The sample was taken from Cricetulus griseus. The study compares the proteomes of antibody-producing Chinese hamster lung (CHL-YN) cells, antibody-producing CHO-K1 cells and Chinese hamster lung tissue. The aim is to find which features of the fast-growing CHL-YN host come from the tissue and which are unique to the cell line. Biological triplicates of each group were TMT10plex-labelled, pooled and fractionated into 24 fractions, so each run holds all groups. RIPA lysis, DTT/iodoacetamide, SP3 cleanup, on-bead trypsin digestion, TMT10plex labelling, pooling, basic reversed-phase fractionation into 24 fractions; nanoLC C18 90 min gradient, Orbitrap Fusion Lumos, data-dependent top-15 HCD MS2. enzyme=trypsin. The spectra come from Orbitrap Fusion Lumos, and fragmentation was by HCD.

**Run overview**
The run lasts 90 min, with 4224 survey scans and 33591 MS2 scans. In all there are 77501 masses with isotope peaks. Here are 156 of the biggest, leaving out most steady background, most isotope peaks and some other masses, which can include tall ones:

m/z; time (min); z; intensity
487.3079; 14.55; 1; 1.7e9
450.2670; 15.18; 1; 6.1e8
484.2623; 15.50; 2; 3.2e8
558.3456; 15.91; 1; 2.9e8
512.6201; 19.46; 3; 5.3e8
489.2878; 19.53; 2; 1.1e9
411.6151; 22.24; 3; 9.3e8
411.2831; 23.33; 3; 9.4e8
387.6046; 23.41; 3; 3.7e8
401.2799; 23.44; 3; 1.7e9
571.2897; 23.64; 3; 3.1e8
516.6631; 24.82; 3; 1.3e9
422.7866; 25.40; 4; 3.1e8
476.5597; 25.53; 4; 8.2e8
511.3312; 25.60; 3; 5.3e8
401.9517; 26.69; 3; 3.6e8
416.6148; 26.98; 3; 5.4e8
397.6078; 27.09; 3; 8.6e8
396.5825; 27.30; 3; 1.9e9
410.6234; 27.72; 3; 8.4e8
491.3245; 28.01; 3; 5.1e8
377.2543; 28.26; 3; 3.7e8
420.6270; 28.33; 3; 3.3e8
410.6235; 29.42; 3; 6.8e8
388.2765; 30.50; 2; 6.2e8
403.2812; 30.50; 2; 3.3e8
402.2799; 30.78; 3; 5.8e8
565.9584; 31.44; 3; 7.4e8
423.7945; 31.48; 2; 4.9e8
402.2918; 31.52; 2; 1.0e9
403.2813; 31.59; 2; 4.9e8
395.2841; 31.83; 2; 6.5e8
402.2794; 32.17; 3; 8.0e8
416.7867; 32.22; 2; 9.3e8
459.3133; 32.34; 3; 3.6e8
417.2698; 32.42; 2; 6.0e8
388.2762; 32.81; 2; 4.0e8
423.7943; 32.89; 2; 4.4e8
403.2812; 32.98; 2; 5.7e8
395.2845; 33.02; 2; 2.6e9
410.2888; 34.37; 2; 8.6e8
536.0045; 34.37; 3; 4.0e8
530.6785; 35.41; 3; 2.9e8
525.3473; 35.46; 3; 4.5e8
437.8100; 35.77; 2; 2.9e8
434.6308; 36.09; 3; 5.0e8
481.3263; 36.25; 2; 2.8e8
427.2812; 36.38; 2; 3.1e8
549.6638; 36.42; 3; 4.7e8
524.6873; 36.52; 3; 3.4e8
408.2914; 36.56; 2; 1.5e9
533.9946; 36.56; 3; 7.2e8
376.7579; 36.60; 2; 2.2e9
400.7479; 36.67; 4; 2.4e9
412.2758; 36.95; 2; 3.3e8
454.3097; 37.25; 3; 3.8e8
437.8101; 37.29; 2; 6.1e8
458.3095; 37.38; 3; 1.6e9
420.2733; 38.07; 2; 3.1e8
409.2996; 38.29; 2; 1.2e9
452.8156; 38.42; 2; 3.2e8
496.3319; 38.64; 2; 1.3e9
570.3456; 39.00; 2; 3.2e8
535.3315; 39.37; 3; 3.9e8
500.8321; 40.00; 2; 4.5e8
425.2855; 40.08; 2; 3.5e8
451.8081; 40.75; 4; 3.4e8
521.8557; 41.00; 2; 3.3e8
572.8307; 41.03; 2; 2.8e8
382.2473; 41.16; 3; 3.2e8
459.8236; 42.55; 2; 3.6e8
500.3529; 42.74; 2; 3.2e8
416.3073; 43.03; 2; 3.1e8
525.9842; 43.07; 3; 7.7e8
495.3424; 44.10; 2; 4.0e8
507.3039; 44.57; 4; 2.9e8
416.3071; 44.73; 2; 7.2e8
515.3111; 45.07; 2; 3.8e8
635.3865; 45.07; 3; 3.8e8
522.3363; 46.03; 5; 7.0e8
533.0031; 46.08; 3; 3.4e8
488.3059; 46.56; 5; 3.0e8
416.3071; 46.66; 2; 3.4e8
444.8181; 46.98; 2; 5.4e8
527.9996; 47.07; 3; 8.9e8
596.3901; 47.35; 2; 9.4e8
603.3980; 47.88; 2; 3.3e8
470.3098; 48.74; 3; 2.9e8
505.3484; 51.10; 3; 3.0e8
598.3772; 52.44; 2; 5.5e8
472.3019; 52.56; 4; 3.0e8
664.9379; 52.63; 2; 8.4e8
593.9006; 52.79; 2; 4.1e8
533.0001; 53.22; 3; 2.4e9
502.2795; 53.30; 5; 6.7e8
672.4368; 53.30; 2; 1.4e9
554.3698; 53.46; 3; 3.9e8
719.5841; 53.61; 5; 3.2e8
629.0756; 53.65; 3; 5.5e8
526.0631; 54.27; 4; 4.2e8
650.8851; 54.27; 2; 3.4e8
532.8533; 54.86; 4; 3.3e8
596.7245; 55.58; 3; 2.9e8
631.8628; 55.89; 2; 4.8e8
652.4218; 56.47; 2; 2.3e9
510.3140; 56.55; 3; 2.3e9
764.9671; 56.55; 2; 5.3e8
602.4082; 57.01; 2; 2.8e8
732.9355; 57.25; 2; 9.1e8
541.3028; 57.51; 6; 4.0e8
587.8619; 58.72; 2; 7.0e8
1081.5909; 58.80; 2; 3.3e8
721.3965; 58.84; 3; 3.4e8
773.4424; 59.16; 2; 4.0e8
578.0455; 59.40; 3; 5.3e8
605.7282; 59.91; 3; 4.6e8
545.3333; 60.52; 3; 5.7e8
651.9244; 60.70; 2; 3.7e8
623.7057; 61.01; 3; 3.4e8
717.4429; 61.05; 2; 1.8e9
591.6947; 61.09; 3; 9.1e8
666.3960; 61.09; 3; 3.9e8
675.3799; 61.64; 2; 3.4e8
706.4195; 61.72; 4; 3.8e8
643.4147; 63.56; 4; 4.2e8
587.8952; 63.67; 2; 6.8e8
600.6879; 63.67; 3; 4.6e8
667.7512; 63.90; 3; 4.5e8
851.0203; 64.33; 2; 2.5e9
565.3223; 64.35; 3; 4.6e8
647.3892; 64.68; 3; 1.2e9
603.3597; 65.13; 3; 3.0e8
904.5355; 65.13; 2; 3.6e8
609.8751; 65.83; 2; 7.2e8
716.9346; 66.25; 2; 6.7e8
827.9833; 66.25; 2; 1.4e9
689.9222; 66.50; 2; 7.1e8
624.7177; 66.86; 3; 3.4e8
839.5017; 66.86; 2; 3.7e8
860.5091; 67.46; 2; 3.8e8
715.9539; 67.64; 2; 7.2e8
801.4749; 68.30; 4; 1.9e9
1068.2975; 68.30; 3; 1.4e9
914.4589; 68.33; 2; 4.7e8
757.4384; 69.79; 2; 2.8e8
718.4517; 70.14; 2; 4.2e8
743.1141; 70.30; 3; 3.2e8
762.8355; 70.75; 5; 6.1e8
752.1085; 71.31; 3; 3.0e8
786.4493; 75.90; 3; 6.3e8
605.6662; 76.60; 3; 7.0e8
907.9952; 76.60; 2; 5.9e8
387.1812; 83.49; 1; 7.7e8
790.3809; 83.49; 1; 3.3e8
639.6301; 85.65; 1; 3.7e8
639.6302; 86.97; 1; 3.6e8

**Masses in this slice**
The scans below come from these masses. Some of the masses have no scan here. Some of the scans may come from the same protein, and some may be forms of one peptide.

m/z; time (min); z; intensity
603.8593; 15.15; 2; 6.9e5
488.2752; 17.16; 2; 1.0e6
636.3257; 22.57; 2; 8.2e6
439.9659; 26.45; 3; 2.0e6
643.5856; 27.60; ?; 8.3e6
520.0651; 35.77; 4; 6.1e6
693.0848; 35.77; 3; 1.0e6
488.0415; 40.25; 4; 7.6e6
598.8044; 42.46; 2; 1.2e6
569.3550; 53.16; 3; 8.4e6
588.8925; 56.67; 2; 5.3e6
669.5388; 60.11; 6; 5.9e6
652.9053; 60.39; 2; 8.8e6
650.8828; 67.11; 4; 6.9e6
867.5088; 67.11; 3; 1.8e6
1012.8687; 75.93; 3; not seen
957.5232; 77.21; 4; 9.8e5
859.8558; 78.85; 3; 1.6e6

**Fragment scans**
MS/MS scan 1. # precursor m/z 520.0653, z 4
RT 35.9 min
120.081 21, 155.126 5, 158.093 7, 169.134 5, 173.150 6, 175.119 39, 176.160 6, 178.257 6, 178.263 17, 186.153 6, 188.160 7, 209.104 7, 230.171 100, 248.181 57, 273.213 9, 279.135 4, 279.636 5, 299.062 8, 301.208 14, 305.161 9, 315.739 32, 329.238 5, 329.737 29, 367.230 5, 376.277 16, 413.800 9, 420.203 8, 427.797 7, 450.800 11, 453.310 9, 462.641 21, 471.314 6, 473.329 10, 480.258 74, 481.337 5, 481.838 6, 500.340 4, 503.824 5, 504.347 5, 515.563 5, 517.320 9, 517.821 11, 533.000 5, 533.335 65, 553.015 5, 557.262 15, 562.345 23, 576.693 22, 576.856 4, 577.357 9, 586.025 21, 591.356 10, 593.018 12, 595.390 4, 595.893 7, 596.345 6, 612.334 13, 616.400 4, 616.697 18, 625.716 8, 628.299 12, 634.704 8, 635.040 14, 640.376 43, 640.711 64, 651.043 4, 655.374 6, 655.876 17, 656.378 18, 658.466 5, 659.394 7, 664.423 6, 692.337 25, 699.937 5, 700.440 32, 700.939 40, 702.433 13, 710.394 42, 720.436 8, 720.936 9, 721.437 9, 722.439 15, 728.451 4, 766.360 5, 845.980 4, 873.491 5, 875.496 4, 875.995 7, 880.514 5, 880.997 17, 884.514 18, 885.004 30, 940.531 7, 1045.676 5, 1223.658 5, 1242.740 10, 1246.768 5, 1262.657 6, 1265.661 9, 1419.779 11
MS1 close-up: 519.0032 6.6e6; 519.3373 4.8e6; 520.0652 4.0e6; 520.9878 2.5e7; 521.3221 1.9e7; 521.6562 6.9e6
Best hit: [+229.1629]-AK[+229.1629]PVSSK[+229.1629]PDSAFR
ID confidence: high
Identified fragments: 120.08 immonium F, 158.09 y1-NH3, 175.12 y1, 230.17 intact tag, 273.21 a1, 301.21 b1, 305.16 y2-NH3, 329.74 b2 2+, 427.80 b4 2+, 462.64 b7 3+, 471.31 b5 2+, 480.26 y4, 515.56 parent-H2O 4+, 533.34 b9 3+, 562.35 b10 3+, 586.03 b11 3+, 593.02 y12 3+, 612.33 y9 2+, 658.47 b2, 692.34 y6, 710.39 y11 2+, 728.45 internal PVSSK[+229.1629], 880.51 y12-NH3 2+, 1223.66 y9, 1419.78 y11

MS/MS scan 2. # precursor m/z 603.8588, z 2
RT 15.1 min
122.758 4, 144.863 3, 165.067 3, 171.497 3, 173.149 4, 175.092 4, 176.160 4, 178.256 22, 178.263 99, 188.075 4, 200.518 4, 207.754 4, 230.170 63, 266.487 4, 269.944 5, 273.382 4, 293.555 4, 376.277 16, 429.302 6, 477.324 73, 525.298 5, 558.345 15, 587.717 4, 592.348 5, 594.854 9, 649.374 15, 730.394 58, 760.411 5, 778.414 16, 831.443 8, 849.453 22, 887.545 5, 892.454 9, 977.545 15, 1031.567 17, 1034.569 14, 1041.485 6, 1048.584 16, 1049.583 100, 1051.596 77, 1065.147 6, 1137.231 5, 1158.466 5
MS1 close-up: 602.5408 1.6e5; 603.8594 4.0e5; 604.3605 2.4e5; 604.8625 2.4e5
Best hit: K[+229.1629]AEGDTK[+229.1629]
ID confidence: low
Runners-up: [+229.1629]-KAEGDTK[+229.1629], low
The peaks do not settle the modification site.
Identified fragments under the best match: 230.17 intact tag, 376.28 y1, 429.30 b2, 477.32 y2, 558.35 b3, 592.35 y3, 594.85 parent-H2O 2+, 649.37 y4, 730.39 b5, 760.41 y5-H2O, 778.41 y5, 831.44 b6, 849.45 y6

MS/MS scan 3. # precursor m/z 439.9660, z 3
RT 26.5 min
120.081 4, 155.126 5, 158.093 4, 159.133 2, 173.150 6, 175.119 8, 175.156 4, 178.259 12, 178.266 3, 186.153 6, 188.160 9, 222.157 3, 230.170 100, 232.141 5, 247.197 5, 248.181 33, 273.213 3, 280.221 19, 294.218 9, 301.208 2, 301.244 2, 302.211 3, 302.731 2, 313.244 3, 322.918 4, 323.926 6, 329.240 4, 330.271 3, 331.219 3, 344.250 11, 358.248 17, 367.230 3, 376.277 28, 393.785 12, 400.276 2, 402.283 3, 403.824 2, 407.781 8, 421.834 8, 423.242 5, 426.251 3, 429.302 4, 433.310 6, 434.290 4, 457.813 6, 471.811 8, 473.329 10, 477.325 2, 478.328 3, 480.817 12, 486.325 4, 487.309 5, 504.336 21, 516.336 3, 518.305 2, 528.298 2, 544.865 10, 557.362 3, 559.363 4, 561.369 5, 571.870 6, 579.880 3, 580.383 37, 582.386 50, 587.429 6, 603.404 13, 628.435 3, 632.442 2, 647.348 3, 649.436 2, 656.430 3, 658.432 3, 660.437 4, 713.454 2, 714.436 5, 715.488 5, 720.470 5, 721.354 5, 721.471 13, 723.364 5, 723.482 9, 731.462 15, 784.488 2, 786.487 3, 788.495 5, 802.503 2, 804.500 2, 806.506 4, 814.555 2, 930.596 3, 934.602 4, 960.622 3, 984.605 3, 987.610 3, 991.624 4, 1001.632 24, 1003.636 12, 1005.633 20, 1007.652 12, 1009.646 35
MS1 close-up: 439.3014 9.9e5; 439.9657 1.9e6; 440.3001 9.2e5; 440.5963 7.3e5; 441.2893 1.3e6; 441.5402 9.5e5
Best hit: unknown

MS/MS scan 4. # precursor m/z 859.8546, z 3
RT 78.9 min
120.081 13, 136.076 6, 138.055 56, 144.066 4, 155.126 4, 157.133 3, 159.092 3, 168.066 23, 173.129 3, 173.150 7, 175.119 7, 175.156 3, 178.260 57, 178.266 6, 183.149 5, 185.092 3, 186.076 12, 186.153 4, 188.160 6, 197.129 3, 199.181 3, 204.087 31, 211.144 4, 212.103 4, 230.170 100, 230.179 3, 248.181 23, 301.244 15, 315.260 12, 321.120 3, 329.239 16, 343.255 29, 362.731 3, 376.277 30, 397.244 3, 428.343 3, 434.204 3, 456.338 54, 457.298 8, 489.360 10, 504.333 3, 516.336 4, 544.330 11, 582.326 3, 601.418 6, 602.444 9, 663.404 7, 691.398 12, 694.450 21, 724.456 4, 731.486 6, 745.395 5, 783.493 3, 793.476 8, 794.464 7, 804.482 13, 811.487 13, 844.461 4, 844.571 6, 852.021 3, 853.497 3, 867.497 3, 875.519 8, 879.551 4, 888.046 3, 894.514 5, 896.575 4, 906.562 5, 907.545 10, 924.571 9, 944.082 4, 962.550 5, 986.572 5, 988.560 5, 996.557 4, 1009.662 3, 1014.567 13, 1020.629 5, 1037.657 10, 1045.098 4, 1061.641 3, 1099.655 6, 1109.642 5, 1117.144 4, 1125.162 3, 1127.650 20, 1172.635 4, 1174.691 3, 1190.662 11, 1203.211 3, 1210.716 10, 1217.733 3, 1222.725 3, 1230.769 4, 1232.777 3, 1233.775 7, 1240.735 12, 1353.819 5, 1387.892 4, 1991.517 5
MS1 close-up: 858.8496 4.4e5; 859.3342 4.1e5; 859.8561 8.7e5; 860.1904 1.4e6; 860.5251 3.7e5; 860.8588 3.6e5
Best hit: [+229.1629]-VQSFLASLDGEK[+229.1629]LELLK[+229.1629]
ID confidence: high
Identified fragments: 120.08 immonium F, 230.17 intact tag, 301.24 a1, 329.24 b1, 376.28 y1, 457.30 b2, 489.36 y2, 516.34 a3, 544.33 b3, 601.42 y6 2+, 602.44 y3, 663.40 a4, 691.40 b4, 694.45 y8 2+, 731.49 y4, 804.48 b5, 844.57 y5, 852.02 y11 2+, 867.50 b12 2+, 875.52 b6, 944.08 y13 2+, 962.55 b7, 988.56 b14 2+, 1045.10 b15 2+, 1125.16 y16 2+, 1190.66 b9, 1387.89 y8
Looks chimeric with: [+229.1629]-LTGEDVFGITVPLITSTTGAK[+229.1629]/3 at m/z 860.16, with 504.33 y3, 745.40 b5, 844.46 b6, 894.51 y7, 1217.73 y10

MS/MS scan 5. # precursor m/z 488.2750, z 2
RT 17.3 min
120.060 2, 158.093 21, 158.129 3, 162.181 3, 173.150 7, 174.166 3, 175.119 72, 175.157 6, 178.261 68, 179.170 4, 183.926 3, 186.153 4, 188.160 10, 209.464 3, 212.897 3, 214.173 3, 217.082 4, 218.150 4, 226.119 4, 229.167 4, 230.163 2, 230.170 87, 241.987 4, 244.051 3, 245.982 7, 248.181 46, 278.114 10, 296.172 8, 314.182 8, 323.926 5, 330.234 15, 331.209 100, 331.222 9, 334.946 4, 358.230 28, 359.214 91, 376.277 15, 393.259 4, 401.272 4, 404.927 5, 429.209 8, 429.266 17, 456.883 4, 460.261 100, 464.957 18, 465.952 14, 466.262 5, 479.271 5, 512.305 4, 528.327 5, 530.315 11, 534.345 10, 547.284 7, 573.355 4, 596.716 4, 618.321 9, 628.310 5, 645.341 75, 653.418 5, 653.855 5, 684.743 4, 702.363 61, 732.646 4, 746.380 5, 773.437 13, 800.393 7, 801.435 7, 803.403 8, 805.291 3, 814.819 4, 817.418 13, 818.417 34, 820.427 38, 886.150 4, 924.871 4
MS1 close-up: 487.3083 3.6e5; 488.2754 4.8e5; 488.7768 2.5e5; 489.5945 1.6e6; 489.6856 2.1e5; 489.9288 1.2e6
Best hit: [+229.1629]-QATDGVR
ID confidence: high
Identified fragments: 158.09 y1-NH3, 175.12 y1, 230.17 intact tag, 314.18 y3-NH3, 330.23 a1, 331.21 y3, 358.23 b1, 401.27 a2, 429.21 y4-NH3, 429.27 b2, 479.27 parent-H2O 2+, 512.31 b3-H2O, 530.32 b3, 547.28 y5, 618.32 y6, 628.31 b4-NH3, 645.34 b4, 702.36 b5, 773.44 a6, 801.44 b6

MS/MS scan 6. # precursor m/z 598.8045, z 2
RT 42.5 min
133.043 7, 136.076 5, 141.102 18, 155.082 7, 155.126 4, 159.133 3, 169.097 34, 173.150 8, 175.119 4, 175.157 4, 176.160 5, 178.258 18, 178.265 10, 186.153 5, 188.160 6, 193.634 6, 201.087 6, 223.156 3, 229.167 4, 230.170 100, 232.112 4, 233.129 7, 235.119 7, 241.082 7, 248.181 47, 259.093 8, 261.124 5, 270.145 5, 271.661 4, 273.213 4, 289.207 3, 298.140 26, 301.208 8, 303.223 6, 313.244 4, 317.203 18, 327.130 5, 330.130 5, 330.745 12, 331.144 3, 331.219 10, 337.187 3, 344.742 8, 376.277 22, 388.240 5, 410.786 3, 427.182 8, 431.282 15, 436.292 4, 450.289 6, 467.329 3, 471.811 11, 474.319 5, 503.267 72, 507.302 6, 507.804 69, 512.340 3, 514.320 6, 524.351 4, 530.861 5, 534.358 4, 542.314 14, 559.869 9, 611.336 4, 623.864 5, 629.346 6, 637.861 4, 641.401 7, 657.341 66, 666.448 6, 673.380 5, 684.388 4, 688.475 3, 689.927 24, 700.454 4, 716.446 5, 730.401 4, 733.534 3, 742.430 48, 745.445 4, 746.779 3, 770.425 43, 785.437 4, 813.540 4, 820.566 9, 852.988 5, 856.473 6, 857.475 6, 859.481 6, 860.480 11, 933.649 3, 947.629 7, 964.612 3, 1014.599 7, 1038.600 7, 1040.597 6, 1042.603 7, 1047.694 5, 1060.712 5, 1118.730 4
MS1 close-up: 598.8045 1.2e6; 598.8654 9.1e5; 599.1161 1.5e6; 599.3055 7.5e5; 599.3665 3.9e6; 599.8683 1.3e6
Best hit: unknown

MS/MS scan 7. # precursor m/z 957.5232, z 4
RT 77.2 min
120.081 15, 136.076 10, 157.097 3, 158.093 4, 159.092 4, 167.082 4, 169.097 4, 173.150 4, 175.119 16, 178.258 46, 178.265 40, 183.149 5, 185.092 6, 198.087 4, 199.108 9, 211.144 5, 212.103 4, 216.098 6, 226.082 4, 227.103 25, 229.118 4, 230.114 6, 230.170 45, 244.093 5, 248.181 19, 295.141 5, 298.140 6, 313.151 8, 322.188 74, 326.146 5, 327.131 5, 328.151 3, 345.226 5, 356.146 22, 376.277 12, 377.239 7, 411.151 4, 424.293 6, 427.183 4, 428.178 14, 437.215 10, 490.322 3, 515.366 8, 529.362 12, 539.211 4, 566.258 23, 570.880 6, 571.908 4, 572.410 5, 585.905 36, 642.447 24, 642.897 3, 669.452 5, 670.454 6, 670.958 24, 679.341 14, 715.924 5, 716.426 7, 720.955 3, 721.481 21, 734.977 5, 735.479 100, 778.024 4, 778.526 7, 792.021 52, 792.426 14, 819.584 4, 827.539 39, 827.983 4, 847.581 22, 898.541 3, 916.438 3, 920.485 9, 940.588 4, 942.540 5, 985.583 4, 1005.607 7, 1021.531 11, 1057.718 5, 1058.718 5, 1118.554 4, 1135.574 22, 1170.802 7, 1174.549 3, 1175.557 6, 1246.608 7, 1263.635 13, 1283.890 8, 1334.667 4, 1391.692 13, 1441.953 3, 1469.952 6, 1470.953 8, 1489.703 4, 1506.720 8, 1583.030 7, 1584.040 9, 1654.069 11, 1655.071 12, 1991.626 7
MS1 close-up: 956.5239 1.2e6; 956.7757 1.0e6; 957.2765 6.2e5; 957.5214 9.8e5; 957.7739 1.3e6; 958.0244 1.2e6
Best hit: [+229.1629]-FLK[+229.1629]PLLIGELAPEEPSQDGAQNTQLIEDFR
ID confidence: high
Identified fragments: 120.08 immonium F, 157.10 internal PS-CO, 158.09 y1-NH3, 167.08 internal PS-H2O, 169.10 internal AP, 175.12 y1, 183.15 internal PL-CO, 185.09 internal PS, 198.09 internal SQ-H2O, 199.11 internal PE-CO, 211.14 internal PL, 212.10 internal TQ-H2O, 216.10 internal SQ, 227.10 internal PE, 230.11 internal TQ, 230.17 intact tag, 244.09 internal QD, 295.14 internal PSQ-H2O, 298.14 internal APE, 313.15 internal PSQ, 322.19 y2, 356.15 internal PEE, 377.24 b1, 424.29 b3 2+, 427.18 internal APEE, 428.18 internal PSQD, 437.22 y3, 490.32 b2, 529.36 b5 2+, 566.26 y4, 585.91 b6 2+, 642.45 b7 2+, 670.96 b8 2+, 679.34 y5, 735.48 b9 2+, 792.02 b10 2+, 792.43 y6, 819.58 a3, 827.54 b11 2+, 847.58 b3, 920.49 y7, 940.59 b13 2+, 1021.53 y8, 1057.72 b5, 1058.72 b5 13C, 1118.55 y9-NH3, 1135.57 y9, 1170.80 b6, 1246.61 y10-NH3, 1263.64 y10, 1283.89 b7, 1334.67 y11, 1391.69 y12, 1441.95 a9, 1469.95 b9, 1470.95 b9 13C, 1489.70 y13-NH3, 1506.72 y13, 1583.03 b10, 1584.04 b10 13C, 1654.07 b11, 1655.07 b11 13C

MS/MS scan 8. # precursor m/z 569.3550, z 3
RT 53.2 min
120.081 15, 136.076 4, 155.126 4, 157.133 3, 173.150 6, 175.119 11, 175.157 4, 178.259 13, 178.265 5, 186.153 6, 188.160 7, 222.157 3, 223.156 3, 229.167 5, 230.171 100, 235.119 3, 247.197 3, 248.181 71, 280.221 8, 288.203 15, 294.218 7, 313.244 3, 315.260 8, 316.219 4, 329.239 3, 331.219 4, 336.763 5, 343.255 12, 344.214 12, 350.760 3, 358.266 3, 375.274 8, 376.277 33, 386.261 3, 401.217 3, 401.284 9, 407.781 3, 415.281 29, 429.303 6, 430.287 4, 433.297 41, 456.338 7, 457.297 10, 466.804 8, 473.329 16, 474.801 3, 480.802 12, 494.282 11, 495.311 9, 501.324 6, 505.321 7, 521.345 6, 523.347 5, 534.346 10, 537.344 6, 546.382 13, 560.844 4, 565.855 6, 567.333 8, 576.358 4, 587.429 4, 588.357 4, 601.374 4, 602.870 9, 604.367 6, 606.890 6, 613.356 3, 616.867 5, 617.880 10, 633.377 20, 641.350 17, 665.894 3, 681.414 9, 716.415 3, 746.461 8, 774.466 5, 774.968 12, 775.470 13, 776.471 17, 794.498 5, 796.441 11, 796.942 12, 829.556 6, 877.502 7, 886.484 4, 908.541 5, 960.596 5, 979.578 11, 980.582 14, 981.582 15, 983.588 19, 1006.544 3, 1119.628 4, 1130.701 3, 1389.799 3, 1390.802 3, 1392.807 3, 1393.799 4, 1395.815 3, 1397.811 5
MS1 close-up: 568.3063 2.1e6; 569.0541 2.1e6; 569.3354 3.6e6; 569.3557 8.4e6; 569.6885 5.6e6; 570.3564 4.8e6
Best hit: [+229.1629]-K[+229.1629]LEMLGAEK[+229.1629]
ID confidence: high
Identified fragments: 230.17 intact tag, 294.22 b1 2+, 350.76 b2 2+, 358.27 y1-H2O, 376.28 y1, 415.28 b3 2+, 480.80 b4 2+, 505.32 y2, 537.34 b5 2+, 565.86 b6 2+, 576.36 y3, 587.43 b1, 601.37 b7 2+, 633.38 y4, 665.89 b8 2+, 746.46 y5, 829.56 b3, 877.50 y6, 960.60 b4, 1006.54 y7, 1119.63 y8, 1130.70 b6

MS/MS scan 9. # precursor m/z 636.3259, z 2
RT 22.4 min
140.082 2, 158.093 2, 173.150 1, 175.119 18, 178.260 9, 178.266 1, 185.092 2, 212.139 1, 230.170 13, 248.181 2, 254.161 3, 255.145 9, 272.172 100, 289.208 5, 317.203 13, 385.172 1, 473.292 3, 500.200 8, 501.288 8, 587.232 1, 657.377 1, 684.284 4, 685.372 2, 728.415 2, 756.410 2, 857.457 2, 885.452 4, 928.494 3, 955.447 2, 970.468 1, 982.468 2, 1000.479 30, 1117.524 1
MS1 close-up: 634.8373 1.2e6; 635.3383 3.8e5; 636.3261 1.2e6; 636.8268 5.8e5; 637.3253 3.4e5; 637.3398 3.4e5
Best hit: [+229.1629]-SPSPSAEDPR
ID confidence: high
Identified fragments: 158.09 y1-NH3, 175.12 y1, 185.09 internal PS, 230.17 intact tag, 254.16 y2-H2O, 255.15 y2-NH3, 272.17 y2, 289.21 a1, 317.20 b1, 385.17 internal PSAE, 473.29 a3, 500.20 internal PSAED, 501.29 b3, 657.38 a5, 685.37 b5, 728.42 a6, 756.41 b6, 857.46 a7, 885.45 b7, 955.45 y9, 982.47 b8-H2O, 1000.48 b8

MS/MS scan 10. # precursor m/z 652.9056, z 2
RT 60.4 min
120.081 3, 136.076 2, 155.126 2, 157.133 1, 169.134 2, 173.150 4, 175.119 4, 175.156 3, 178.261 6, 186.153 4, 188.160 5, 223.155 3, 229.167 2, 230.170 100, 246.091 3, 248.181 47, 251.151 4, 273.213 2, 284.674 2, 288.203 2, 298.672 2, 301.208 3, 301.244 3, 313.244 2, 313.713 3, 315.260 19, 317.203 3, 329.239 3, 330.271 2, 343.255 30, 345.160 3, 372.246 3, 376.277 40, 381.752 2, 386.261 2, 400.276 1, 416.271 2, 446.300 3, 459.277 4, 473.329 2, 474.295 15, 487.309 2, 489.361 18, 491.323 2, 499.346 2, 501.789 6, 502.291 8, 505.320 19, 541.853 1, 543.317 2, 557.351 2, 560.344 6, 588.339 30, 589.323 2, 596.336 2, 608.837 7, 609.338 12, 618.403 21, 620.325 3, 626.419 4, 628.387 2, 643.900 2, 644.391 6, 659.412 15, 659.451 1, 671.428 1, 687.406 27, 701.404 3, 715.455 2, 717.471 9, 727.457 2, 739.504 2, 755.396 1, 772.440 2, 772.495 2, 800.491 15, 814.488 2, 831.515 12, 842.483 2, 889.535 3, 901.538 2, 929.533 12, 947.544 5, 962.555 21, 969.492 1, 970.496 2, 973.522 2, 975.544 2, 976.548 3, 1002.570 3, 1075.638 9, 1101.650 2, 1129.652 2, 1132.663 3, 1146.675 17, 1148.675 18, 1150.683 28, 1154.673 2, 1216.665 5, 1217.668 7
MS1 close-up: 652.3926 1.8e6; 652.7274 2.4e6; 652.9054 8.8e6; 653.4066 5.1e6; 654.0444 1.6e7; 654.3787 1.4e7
Best hit: [+229.1629]-LMNVIEK[+229.1629]
ID confidence: high
Identified fragments: 230.17 intact tag, 315.26 a1, 343.26 b1, 345.16 internal MNV, 376.28 y1, 446.30 a2, 474.30 b2, 487.31 y2-H2O, 505.32 y2, 560.34 a3, 588.34 b3, 618.40 y3, 643.90 parent-H2O 2+, 644.39 parent-NH3 2+, 659.41 a4, 687.41 b4, 717.47 y4, 772.50 a5, 800.49 b5, 814.49 y5-NH3, 831.52 y5, 901.54 a6, 929.53 b6, 962.56 y6

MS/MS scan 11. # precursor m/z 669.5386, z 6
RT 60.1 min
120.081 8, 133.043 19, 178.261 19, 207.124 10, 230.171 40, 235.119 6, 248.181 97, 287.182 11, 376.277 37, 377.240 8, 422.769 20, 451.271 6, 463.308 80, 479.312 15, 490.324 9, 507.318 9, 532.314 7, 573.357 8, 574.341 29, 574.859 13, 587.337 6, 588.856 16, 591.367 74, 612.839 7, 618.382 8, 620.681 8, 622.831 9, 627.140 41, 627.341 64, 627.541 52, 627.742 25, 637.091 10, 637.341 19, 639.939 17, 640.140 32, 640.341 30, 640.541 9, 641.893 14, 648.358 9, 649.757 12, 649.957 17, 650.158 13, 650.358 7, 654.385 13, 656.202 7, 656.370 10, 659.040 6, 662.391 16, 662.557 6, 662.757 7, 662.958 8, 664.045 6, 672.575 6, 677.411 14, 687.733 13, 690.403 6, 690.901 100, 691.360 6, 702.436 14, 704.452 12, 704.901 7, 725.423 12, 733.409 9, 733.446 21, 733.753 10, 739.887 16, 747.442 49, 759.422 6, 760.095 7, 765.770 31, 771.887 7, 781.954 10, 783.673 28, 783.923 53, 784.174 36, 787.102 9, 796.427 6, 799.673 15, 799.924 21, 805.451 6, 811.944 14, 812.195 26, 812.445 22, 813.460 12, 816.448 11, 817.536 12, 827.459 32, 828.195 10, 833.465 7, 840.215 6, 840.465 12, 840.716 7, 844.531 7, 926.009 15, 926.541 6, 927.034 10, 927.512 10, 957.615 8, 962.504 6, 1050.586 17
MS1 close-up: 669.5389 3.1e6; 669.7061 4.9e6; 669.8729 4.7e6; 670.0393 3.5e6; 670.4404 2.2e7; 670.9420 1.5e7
Best hit: not identified

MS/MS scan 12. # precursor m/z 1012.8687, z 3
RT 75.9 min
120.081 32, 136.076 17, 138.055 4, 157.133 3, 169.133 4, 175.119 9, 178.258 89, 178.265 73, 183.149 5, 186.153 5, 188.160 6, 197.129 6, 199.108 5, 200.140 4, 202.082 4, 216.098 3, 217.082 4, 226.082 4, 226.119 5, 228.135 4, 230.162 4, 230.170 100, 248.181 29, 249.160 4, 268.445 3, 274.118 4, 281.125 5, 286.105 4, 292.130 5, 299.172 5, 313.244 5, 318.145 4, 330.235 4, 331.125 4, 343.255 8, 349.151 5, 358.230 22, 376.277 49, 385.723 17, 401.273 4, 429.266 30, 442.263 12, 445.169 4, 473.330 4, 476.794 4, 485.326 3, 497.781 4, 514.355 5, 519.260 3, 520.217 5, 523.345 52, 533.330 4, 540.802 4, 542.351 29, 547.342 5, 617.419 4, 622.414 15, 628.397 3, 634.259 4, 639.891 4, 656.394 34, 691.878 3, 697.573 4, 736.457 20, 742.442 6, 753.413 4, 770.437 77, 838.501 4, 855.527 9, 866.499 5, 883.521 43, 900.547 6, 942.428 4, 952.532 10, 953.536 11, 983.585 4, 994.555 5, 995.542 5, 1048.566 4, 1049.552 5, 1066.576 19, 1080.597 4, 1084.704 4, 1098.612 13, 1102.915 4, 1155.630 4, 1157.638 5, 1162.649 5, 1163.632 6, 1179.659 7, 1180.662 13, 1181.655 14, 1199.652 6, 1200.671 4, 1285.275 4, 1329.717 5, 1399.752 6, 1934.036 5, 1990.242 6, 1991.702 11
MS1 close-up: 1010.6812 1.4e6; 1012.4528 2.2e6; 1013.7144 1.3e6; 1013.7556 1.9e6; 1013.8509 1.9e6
Best hit: [+229.1629]-QALNNLQSTFSGFGYINSENVFK[+229.1629]
ID confidence: high
Identified fragments: 120.08 immonium F, 136.08 immonium Y, 200.14 internal LN-CO, 202.08 internal NS, 216.10 internal QS, 217.08 internal SE, 228.14 internal LN, 230.17 intact tag, 274.12 internal FSG-H2O, 292.13 internal FSG, 299.17 internal ALN, 330.24 a1, 331.13 internal NSE, 349.15 internal SGFG, 358.23 b1, 376.28 y1, 401.27 a2, 429.27 b2, 445.17 internal NSEN, 514.36 a3, 523.35 y2, 542.35 b3, 622.41 y3, 628.40 a4, 656.39 b4, 736.46 y4, 742.44 a5, 753.41 b5-NH3, 770.44 b5, 855.53 a6, 866.50 b6-NH3, 883.52 b6, 952.53 y6, 953.54 y6 13C, 994.56 b7-NH3, 1048.57 y7-H2O, 1049.55 y7-NH3, 1066.58 y7, 1080.60 b8-H2O, 1098.61 b8, 1179.66 y8, 1181.66 b9-H2O, 1199.65 b9, 1399.75 y10

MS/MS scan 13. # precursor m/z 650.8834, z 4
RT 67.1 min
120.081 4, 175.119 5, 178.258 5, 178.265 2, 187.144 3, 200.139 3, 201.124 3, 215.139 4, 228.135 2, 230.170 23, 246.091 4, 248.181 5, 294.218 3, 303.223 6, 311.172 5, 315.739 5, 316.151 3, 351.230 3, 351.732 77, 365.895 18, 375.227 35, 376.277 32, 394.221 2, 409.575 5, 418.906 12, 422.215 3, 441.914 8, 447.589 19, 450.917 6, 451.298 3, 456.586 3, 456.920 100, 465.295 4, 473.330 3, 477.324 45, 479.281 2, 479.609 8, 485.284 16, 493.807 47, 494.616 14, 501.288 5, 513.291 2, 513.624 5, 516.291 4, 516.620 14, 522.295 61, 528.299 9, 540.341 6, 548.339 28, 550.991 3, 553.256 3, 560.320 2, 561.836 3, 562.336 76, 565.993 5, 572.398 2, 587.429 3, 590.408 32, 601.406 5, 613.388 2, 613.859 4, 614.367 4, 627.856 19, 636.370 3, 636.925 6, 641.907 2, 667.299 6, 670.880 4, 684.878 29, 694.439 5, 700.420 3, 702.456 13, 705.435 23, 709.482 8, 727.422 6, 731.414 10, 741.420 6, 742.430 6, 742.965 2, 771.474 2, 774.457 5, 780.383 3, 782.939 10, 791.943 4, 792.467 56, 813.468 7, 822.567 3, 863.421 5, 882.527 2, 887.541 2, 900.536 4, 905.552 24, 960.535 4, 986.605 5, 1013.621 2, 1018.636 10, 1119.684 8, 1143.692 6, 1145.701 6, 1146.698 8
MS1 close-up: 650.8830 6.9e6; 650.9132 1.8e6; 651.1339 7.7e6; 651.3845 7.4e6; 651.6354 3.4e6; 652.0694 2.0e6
Best hit: [+229.1629]-K[+229.1629]N[+0.9840]GGLGHMNITLLSDLTK[+229.1629]
ID confidence: high
Identified fragments: 187.14 internal IT-CO, 200.14 internal NI-CO, 201.12 internal LS, 215.14 internal IT, 228.14 internal NI, 230.17 intact tag, 246.09 internal MN, 294.22 b1 2+, 316.15 internal LSD, 351.73 b2 2+, 375.23 b7 3+, 376.28 y1, 418.91 b8 3+, 456.92 b9 3+, 465.30 b5 2+, 477.32 y2, 493.81 b6 2+, 494.62 b10 3+, 528.30 b11 3+, 562.34 b7 2+, 565.99 b12 3+, 572.40 y3-H2O, 587.43 b1, 590.41 y3, 627.86 b8 2+, 684.88 b9 2+, 702.46 b2, 705.44 y4, 741.42 b10 2+, 774.46 y5-H2O, 782.94 b11-H2O 2+, 791.94 b11 2+, 792.47 y5, 887.54 y6-H2O, 905.55 y6, 986.61 b6, 1018.64 y7, 1119.68 y8

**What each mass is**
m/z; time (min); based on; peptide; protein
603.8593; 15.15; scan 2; K[+229.1629]AEGDTK[+229.1629] (site uncertain); Non-histone chromosomal protein HMG-17 (G3H236)
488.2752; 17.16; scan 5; [+229.1629]-QATDGVR; Ostf1
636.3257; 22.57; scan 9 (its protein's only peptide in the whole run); [+229.1629]-SPSPSAEDPR; Mta3 (rests on one peptide)
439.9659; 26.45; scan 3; unlabelled; -
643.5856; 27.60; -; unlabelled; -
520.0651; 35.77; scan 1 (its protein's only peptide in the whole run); [+229.1629]-AK[+229.1629]PVSSK[+229.1629]PDSAFR; Acsl3 (rests on one peptide)
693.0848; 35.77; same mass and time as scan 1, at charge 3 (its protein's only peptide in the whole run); [+229.1629]-AK[+229.1629]PVSSK[+229.1629]PDSAFR; Acsl3 (rests on one peptide)
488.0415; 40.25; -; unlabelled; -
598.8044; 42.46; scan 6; unlabelled; -
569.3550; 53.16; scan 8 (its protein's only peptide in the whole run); [+229.1629]-K[+229.1629]LEMLGAEK[+229.1629]; Mediator of RNA polymerase II transcription subunit 20 (A0A8C2MKM2) (rests on one peptide)
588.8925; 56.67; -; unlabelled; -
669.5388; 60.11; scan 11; unlabelled; -
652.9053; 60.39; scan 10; [+229.1629]-LMNVIEK[+229.1629]; Rfc2
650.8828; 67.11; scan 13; [+229.1629]-K[+229.1629]N[+0.9840]GGLGHMNITLLSDLTK[+229.1629]; Prdx3
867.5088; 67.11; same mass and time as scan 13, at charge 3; [+229.1629]-K[+229.1629]N[+0.9840]GGLGHMNITLLSDLTK[+229.1629]; Prdx3
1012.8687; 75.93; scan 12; [+229.1629]-QALNNLQSTFSGFGYINSENVFK[+229.1629]; Rfc2
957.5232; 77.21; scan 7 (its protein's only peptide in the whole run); [+229.1629]-FLK[+229.1629]PLLIGELAPEEPSQDGAQNTQLIEDFR; Fads3 (rests on one peptide)
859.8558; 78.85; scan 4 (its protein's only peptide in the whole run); [+229.1629]-VQSFLASLDGEK[+229.1629]LELLK[+229.1629]; Protein Noxp20-like protein (A0A061IKC7) (rests on one peptide)

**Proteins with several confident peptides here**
- Scans 10 and 12: 2 peptides of Replication factor C subunit 2 (Rfc2, A0A9J7JIC1). These scans cover residues 214-220 and 243-265 of its 392 residues.